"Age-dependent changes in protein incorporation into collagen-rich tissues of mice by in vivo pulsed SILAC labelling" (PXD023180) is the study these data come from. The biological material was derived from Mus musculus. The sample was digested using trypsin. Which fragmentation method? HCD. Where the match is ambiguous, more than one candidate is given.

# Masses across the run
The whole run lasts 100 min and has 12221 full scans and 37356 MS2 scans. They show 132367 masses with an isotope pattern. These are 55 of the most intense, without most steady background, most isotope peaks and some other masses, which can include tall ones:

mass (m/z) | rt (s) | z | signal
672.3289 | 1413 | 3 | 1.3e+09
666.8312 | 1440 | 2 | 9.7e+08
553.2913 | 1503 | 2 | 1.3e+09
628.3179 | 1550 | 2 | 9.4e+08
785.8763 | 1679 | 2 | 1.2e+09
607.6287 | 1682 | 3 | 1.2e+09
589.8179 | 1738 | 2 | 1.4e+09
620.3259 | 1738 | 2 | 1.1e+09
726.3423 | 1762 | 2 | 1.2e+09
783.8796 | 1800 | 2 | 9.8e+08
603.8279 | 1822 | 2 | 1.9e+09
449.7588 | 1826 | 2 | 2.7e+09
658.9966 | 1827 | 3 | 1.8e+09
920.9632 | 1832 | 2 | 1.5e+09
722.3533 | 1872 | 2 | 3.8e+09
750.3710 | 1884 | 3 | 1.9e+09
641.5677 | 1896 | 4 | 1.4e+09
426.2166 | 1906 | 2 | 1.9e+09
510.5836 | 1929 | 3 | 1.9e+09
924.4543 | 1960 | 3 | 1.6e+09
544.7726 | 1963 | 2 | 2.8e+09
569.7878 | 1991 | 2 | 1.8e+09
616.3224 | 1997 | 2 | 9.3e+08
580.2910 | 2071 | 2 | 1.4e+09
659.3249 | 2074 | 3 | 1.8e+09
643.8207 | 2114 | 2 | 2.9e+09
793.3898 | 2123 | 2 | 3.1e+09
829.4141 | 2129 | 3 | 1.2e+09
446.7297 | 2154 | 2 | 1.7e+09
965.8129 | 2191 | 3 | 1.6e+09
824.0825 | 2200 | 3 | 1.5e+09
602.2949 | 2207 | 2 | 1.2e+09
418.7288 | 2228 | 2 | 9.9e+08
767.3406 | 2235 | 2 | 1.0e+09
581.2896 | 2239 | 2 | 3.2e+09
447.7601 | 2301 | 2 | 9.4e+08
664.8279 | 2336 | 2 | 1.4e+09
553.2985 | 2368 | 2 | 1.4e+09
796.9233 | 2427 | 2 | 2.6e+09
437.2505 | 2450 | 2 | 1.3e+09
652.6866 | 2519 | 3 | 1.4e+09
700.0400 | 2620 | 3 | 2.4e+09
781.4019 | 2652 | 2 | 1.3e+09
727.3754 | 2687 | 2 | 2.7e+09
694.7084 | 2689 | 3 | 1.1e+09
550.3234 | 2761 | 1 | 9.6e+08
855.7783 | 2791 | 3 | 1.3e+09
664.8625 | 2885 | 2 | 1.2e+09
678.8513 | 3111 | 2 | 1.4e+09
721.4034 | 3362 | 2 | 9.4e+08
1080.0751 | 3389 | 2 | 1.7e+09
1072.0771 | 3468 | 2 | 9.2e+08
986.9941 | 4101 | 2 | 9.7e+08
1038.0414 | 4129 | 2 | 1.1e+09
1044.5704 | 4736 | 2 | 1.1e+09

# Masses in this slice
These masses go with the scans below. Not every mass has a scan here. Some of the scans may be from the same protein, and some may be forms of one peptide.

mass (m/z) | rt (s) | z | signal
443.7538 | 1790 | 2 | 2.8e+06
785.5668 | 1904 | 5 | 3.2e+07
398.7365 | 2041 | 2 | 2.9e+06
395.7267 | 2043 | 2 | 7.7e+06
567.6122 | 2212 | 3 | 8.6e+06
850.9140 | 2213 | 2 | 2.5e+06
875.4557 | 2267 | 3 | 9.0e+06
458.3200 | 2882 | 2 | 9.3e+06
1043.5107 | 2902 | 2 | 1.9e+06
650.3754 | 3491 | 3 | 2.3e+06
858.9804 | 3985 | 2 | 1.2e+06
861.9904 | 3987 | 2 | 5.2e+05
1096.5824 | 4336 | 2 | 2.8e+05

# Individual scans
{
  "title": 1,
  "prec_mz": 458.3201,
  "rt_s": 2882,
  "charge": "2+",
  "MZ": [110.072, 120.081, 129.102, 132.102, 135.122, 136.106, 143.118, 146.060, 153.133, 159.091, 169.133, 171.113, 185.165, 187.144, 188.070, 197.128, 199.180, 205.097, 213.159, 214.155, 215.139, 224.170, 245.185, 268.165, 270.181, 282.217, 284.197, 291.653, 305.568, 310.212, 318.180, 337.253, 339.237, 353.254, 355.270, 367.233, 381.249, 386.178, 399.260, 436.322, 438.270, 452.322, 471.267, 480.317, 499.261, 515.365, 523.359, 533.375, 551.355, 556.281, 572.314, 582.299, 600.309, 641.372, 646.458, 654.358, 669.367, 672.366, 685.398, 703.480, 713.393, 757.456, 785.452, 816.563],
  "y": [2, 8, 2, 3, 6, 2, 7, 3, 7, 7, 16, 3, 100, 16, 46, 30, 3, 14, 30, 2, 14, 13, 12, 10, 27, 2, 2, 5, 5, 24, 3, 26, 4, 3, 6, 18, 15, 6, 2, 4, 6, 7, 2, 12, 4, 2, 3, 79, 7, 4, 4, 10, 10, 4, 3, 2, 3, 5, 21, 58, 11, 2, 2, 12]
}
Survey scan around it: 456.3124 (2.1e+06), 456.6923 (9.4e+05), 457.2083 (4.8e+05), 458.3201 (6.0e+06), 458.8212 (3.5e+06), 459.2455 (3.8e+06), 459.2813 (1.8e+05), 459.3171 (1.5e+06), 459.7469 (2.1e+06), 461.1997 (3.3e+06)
Assigned peaks:
mz,ion
185.165,a2
533.375,y5
703.480,y7
197.128,internal PV
213.159,b2
270.181,b3
337.253,y3
310.212,internal IPV
367.233,internal GIPV
169.133,internal PV-CO
381.249,internal LGIP
224.170,y2
480.317,b5
816.563,y8
268.165,internal GIP
452.322,a5
153.133,y1
143.118,internal LG-CO
135.122,y1-H2O
436.322,y4
646.458,y6
171.113,internal LG
284.197,internal LGI
136.106,y1-NH3
Top candidate: VLGIPVIAK(+6)
Probability: 99%
Source protein: Titin (Ttn, A2ASS6)

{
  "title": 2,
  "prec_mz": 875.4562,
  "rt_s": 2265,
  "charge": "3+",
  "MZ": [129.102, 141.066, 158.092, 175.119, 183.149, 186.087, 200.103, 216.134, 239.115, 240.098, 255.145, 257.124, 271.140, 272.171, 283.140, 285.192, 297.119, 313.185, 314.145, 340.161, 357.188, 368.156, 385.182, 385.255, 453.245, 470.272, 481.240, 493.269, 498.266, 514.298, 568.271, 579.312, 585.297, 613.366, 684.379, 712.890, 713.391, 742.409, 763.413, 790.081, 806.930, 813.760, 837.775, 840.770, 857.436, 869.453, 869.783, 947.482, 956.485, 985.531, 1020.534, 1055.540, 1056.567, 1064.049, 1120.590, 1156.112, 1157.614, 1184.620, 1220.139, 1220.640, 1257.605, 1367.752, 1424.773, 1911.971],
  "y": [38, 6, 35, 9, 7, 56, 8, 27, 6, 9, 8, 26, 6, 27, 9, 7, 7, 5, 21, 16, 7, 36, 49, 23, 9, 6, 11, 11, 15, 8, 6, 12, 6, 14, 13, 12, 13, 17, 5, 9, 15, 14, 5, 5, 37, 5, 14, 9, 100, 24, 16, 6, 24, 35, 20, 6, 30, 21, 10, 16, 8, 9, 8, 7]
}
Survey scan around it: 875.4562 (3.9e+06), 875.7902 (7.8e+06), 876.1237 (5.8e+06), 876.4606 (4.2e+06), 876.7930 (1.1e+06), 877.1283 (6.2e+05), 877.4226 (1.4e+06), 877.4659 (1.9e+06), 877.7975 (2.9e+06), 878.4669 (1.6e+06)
Assigned peaks:
mz,ion
956.485,y18^2+
186.087,b2
385.182,b5
857.436,y7
368.156,b5-NH3
1064.049,y20^2+
158.092,a2
1157.614,y10
272.171,y2
216.134,internal SK
257.124,b3
985.531,y8
1056.567,y9
385.255,y3
1184.620,y23^2+
314.145,b4
1120.590,y21^2+
742.409,y6
1220.640,y24^2+ isotope
1020.534,y19^2+
806.930,y15^2+
498.266,b6
813.760,y24^3+
613.366,y5
869.783,p-NH3^3+
684.379,y12^2+
713.391,b8
712.890,y13^2+
579.312,y10^2+
493.269,y8^2+
481.240,b6-NH3
1220.139,y24^2+
1367.752,y12
175.119,y1
790.081,y23^3+
947.482,y18-H2O^2+
240.098,b3-NH3
514.298,y4
1424.773,y13
1257.605,b14
255.145,y2-NH3
200.103,internal AAG
357.188,a5
297.119,b4-NH3
1911.971,y18
1156.112,y22^2+
470.272,a6
239.115,b3-H2O
271.140,internal AAGA
1055.540,y20-NH3^2+
568.271,b7-NH3
585.297,b7
869.453,p-H2O^3+
763.413,y14^2+
313.185,internal SKP
Top candidate: NAAGAISKPSDSTGPITAKDEVELPR
Probability: 99%
Source protein: Titin (Ttn, A2ASS6)

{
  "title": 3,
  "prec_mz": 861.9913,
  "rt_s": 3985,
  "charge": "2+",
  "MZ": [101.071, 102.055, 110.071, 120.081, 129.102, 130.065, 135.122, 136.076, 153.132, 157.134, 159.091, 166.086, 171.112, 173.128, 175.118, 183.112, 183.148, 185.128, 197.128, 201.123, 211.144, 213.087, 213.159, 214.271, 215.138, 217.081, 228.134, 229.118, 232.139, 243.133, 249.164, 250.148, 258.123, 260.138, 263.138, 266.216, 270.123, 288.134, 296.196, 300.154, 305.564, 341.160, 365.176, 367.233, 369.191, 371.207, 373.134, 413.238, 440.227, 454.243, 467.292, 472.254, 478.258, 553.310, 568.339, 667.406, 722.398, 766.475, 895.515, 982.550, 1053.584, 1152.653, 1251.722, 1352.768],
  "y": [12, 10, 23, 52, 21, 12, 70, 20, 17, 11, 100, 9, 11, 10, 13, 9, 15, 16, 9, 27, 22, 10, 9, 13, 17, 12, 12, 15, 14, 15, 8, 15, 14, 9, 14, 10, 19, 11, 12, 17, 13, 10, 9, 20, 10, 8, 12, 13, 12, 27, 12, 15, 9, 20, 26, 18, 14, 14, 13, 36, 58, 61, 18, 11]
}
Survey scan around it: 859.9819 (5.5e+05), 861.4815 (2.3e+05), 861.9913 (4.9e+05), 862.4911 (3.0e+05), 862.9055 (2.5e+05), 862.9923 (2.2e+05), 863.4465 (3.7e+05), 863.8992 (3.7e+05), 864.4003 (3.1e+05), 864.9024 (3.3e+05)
Assigned peaks:
mz,ion
159.091,imm(W)
135.122,y1-H2O
1152.653,y11
1053.584,y10
982.550,y9
201.123,internal TV
454.243,b4-H2O
568.339,y5
553.310,b5-H2O
270.123,internal WT-H2O
667.406,y6
1251.722,y12
153.132,y1
185.128,b2
472.254,b4
229.118,internal EV
258.123,internal AW
766.475,y7
895.515,y8
217.081,internal SE
467.292,y4
171.112,internal VA
157.134,a2
1352.768,y13
288.134,internal WT
266.216,y2
102.055,imm(E)
173.128,internal TV-CO
260.138,internal WT-CO
183.112,internal TV-H2O
371.207,b3
Top candidate: LAWTVVASEVVTNSLK(+6)
Probability: 99%
Source protein: Titin (Ttn, A2ASS6)

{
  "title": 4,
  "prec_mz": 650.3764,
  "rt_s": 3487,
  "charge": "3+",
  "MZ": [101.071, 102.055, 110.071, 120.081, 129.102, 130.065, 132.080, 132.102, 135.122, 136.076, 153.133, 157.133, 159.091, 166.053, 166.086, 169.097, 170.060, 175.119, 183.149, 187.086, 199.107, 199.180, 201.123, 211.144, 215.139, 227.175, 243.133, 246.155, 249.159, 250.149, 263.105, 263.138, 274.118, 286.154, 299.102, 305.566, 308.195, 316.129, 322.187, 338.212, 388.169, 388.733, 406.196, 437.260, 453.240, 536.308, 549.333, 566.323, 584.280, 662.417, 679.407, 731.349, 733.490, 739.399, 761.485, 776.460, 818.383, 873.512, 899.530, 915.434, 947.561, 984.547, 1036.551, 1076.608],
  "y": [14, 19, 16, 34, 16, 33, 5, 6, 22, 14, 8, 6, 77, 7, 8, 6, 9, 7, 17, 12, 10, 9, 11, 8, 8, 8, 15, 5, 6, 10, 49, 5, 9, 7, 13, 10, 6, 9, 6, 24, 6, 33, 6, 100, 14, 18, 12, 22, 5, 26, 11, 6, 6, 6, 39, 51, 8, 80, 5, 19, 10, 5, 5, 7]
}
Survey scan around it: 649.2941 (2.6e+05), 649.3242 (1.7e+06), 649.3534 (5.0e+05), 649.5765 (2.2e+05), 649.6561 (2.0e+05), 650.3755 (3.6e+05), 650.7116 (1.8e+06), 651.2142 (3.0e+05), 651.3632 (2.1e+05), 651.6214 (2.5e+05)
Assigned peaks:
mz,ion
437.260,y9^2+
873.512,y9
159.091,imm(W)
776.460,y8
761.485,b7
388.733,y8^2+
662.417,b6
338.212,y4
566.323,y6
135.122,y1-H2O
102.055,imm(E)
536.308,internal PPIID
183.149,internal PI-CO
453.240,y5
549.333,b5
679.407,y7
250.149,b2
947.561,b8
316.129,internal WE
199.180,internal LL-CO
211.144,internal PI
227.175,internal LL
153.133,y1
286.154,internal VW
1076.608,b9
308.195,internal PPI
733.490,a7
984.547,y10-H2O
Top candidate: K(+6)DSVLLVWEPPIIDGGAK(+6)
Probability: 99%
Source protein: Titin (Ttn, A2ASS6)

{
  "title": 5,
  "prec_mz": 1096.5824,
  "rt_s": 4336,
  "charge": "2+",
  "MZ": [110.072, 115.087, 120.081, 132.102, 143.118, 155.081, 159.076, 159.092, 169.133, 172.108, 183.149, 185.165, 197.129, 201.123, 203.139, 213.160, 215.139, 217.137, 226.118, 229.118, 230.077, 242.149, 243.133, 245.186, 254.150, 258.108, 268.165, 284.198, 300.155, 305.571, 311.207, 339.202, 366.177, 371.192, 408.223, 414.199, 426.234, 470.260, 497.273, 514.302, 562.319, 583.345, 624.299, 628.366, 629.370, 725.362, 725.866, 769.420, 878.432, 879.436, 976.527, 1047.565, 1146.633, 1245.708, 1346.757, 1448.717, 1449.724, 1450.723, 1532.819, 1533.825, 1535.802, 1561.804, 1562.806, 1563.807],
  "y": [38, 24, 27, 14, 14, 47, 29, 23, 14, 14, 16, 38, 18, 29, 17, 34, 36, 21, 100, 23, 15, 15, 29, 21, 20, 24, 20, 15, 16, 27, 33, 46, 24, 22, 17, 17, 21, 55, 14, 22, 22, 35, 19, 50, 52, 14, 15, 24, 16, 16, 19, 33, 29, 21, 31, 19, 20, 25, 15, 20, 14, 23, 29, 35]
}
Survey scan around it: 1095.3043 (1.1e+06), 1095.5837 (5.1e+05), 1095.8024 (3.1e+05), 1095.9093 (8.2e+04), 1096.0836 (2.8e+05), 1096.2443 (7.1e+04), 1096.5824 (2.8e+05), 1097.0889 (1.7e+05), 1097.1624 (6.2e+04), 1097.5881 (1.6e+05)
Assigned peaks:
mz,ion
1047.565,y10
1346.757,y13
1146.633,y11
159.092,imm(W)
562.319,y5
1245.708,y12
1533.825,y14 isotope
976.527,y9
1532.819,y14
Top candidate: ETSRLAWTVVASEVVTNSLK with an M+2 precursor
Probability: 60%
Alternatives: none of these [40%]
Source protein: Titin (Ttn, A2ASS6), if the peptide is right

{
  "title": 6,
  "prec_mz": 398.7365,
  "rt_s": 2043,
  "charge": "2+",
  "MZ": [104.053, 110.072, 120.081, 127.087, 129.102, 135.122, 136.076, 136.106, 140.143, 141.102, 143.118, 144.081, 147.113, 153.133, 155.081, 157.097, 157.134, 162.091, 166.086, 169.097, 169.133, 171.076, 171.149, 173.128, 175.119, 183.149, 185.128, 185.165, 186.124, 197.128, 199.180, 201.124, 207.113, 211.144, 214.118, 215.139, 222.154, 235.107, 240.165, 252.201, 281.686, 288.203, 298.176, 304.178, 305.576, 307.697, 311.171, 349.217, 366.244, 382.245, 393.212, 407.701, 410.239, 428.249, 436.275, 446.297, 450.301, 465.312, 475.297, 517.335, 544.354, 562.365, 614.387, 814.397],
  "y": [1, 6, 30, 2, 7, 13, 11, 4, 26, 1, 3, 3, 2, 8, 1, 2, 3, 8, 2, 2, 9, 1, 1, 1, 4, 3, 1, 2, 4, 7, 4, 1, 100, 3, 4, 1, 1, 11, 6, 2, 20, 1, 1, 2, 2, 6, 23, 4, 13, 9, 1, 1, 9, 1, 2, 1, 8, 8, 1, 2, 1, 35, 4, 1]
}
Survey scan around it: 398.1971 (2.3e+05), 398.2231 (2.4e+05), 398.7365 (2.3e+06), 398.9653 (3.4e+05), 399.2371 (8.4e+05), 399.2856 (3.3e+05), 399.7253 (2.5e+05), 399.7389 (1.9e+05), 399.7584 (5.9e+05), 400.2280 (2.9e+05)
Assigned peaks:
mz,ion
207.113,a2
562.365,y5
120.081,imm(F)
311.171,internal PVN
281.686,y5^2+
366.244,y3
135.122,y1-H2O
235.107,b2
169.133,internal PV-CO
410.239,internal PVNV
153.133,y1
465.312,y4
197.128,internal PV
349.217,y3-NH3
186.124,internal VN-CO
136.106,y1-NH3
214.118,internal VN
252.201,y2
Top candidate: SFPVNVK(+6)
Probability: 99%
Source protein: Titin (Ttn, A2ASS6)

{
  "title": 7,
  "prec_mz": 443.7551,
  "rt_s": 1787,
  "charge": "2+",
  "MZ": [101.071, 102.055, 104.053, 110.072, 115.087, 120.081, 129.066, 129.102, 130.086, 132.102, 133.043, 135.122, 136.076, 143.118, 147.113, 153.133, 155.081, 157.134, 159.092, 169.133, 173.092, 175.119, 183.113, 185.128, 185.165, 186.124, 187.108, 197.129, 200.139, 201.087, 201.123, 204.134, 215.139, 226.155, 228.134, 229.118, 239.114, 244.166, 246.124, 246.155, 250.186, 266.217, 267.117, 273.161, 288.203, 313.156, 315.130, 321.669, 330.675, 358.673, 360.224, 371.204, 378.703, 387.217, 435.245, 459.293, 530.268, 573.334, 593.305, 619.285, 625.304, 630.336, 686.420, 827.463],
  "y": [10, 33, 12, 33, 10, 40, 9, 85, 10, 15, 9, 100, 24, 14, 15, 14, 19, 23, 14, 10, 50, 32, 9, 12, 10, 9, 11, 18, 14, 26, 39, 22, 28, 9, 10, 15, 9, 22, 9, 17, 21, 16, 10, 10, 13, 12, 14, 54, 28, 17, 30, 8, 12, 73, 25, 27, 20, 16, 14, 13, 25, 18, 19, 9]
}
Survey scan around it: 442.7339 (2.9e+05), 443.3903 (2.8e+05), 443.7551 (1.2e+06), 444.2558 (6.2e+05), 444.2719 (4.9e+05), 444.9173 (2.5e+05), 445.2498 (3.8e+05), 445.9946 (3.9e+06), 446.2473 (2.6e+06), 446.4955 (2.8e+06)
Assigned peaks:
mz,ion
129.102,y1-H2O
173.092,a2
102.055,imm(E)
360.224,y4
459.293,y5
201.087,b2
435.245,p-NH3^2+
204.134,y2
686.420,y7
147.113,y1
315.130,b3
187.108,y2-NH3
130.086,y1-NH3
186.124,y2-H2O
Top candidate: AENIVGVGK
Probability: 99%
Source protein: Titin (Ttn, A2ASS6)

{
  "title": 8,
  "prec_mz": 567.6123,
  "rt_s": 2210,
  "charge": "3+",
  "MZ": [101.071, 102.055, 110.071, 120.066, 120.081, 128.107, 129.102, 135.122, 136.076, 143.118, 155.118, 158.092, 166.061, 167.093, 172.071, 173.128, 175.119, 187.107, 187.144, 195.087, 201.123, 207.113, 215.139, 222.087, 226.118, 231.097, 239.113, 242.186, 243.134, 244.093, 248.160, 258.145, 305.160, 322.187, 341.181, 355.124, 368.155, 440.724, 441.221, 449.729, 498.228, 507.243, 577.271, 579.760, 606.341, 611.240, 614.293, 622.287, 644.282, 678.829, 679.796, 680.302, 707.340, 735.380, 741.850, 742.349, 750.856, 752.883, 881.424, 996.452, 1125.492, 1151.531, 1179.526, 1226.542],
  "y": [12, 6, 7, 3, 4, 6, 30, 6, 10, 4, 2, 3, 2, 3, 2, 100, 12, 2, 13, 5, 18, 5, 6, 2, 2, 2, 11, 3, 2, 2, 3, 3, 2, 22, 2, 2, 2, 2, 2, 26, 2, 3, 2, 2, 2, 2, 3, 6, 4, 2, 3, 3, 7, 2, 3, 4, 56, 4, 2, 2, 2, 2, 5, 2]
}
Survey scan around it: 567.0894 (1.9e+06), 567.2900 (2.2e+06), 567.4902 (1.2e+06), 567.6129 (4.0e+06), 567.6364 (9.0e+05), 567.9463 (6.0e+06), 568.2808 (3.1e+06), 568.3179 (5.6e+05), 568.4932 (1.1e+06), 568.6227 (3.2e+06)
Assigned peaks:
mz,ion
173.128,a2
750.856,y12^2+
449.729,y6^2+
322.187,y2
201.123,b2
187.144,internal LT-CO
175.119,y1
101.071,imm(Q)
136.076,imm(Y)
707.340,y11^2+
622.287,y9^2+
215.139,internal LT
102.055,imm(E)
120.081,imm(F)
742.349,y12-NH3^2+
507.243,y7^2+
258.145,internal SGL
614.293,y4
741.850,y12-H2O^2+
158.092,y1-NH3
441.221,y6-H2O^2+ isotope
577.271,internal QRYE
440.724,y6-H2O^2+
305.160,y2-NH3
1125.492,y8-NH3
226.118,y3^2+
996.452,y7-NH3
678.829,y10^2+
231.097,internal TE
244.093,internal DQ
187.107,internal VS
1226.542,y9-NH3
881.424,y6-NH3
Top candidate: TVSGLTEDQRYEFR
Probability: 99%
Source protein: Titin (Ttn, A2ASS6)

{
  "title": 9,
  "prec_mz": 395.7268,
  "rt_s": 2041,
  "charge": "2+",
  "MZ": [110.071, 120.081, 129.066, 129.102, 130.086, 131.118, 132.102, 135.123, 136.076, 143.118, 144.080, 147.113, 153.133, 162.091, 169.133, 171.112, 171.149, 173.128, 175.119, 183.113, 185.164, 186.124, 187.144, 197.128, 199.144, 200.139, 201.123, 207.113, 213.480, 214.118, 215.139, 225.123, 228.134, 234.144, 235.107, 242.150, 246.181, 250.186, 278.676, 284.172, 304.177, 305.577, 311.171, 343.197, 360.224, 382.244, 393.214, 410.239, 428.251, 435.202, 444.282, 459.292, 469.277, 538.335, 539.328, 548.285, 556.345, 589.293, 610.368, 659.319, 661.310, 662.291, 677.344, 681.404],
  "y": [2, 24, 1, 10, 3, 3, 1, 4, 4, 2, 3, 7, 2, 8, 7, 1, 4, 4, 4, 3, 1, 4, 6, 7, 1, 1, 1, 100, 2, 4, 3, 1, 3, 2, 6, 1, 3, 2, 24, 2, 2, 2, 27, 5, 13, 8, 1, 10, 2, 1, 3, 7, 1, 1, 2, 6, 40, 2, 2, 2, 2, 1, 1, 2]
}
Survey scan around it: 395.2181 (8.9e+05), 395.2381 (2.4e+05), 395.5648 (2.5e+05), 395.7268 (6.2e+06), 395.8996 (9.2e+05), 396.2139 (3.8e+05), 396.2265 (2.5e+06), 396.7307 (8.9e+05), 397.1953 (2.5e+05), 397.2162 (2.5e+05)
Relative to scan 6, the neutral mass is about 6.02 Da lighter. Shared peaks include that scan's b2. Shifted by that mass: that scan's y1 to 147.113, y2 to 246.181, y3 to 360.224, y4 to 459.292, y5 to 556.345.
Assigned peaks:
mz,ion
207.113,a2
556.345,y5
311.171,internal PVN
278.676,y5^2+
120.081,imm(F)
360.224,y3
129.102,y1-H2O
410.239,internal PVNV
459.292,y4
197.128,internal PV
147.113,y1
169.133,internal PV-CO
235.107,b2
343.197,y3-NH3
186.124,internal VN-CO
214.118,internal VN
246.181,y2
130.086,y1-NH3
Top candidate: SFPVNVK
Probability: 95%
Source protein: Titin (Ttn, A2ASS6)

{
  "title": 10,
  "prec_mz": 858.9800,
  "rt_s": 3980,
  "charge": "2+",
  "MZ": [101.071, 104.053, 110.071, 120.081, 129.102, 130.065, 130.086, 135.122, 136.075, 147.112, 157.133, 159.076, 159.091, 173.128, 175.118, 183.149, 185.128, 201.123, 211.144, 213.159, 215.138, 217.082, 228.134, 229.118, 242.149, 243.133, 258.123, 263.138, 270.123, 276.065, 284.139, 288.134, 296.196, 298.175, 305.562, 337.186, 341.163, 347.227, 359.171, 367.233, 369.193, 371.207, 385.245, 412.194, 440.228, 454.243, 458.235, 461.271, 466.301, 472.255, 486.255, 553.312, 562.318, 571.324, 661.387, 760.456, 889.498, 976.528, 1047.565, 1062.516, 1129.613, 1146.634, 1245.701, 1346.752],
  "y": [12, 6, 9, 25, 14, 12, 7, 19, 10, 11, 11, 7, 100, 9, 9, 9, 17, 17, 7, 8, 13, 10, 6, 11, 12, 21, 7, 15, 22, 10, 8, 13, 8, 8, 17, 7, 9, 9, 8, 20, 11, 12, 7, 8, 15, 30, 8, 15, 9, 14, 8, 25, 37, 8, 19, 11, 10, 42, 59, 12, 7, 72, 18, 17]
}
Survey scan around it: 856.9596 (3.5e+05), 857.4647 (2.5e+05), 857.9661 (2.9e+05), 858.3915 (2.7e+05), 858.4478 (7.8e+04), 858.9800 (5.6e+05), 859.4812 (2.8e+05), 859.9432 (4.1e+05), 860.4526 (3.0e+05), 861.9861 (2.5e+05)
Relative to scan 3, this peptide measures about 6.02 Da lighter. Recurring here: scan 3's b2, b3 and b4. Moved by the same mass: scan 3's y1 to 147.112, y4 to 461.271, y5 to 562.318, y6 to 661.387, y7 to 760.456.
Assigned peaks:
mz,ion
159.091,imm(W)
1146.634,y11
1047.565,y10
976.528,y9
562.318,y5
454.243,b4-H2O
553.312,b5-H2O
270.123,internal WT-H2O
661.387,y6
1245.701,y12
201.123,internal TV
1346.752,y13
185.128,b2
461.271,y4
472.255,b4
129.102,y1-H2O
288.134,internal WT
371.207,b3
760.456,y7
229.118,internal EV
147.112,y1
157.133,a2
217.082,internal SE
889.498,y8
173.128,internal TV-CO
341.163,internal AWT-H2O
347.227,y3
458.235,internal AWTV
571.324,b5
359.171,internal AWT
258.123,internal AW
1129.613,y11-NH3
159.076,internal AS
130.086,y1-NH3
Top candidate: LAWTVVASEVVTNSLK
Probability: 99%
Source protein: Titin (Ttn, A2ASS6)

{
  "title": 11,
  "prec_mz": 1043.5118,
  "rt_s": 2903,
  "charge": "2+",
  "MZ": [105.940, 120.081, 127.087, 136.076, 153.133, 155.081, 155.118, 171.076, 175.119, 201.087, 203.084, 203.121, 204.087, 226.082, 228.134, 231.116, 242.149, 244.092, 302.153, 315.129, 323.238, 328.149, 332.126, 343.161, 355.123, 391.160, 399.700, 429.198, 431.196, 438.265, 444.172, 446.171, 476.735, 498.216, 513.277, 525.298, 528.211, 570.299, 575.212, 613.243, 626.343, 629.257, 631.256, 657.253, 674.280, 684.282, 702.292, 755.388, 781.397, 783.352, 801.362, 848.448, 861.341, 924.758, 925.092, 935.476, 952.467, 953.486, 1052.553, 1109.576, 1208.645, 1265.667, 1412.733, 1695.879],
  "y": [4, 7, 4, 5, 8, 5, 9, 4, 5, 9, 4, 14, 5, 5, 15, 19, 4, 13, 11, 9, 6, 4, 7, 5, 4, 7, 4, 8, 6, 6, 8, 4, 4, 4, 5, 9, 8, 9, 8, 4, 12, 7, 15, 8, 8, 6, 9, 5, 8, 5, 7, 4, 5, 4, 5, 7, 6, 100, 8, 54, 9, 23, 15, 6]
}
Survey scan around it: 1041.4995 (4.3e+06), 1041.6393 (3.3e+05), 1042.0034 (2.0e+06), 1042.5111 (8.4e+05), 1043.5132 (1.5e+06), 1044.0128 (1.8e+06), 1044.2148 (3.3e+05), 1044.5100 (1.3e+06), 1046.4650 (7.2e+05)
Assigned peaks:
mz,ion
953.486,y9
1109.576,y11
1265.667,y13
231.116,b2
1412.733,y14
631.256,internal PTETSD
203.121,a2
244.092,internal EN
626.343,y6
302.153,b3
315.129,internal AEN
525.298,y5
201.087,internal AE
1208.645,y12
528.211,b5-NH3
657.253,b6-NH3
153.133,y1
444.172,internal AENE
1052.553,y10
674.280,b6
429.198,internal PTET
935.476,y9-H2O
391.160,internal NEF
332.126,internal MAE
120.081,imm(F)
438.265,y4
431.196,b4
323.238,y3
226.082,internal EN-H2O
861.341,b8-NH3
755.388,y7
446.171,internal MAEN
328.149,internal PTE
203.084,internal MA
Top candidate: VMAENEFGVGVPTETSDAVK(+6)
Probability: 99%
Source protein: Titin (Ttn, A2ASS6)

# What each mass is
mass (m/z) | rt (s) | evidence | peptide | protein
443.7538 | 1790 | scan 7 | AENIVGVGK | Ttn
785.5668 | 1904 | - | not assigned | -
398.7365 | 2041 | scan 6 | SFPVNVK(+6) | Ttn
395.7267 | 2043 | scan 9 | SFPVNVK | Ttn
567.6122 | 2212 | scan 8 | TVSGLTEDQRYEFR | Ttn
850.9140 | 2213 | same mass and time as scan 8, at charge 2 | TVSGLTEDQRYEFR | Ttn
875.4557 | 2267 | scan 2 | NAAGAISKPSDSTGPITAKDEVELPR | Ttn
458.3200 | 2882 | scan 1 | VLGIPVIAK(+6) | Ttn
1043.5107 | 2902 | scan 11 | VMAENEFGVGVPTETSDAVK(+6) | Ttn
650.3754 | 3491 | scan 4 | K(+6)DSVLLVWEPPIIDGGAK(+6) | Ttn
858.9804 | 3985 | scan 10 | LAWTVVASEVVTNSLK | Ttn
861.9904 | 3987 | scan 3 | LAWTVVASEVVTNSLK(+6) | Ttn
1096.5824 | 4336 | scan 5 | ETSRLAWTVVASEVVTNSLK with an M+2 precursor (uncertain) | Ttn, if the peptide is right

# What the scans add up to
- Scans 1, 2, 3, 4, 6, 7, 8, 9, 10 and 11: 8 peptides of Titin (Ttn, A2ASS6). These scans cover residues 25288-25296, 25370-25383, 25388-25413, 25497-25503, 25553-25568, 25918-25935, 25978-25997 and 26087-26095 of its 35213 residues. Scan 5 may belong here too.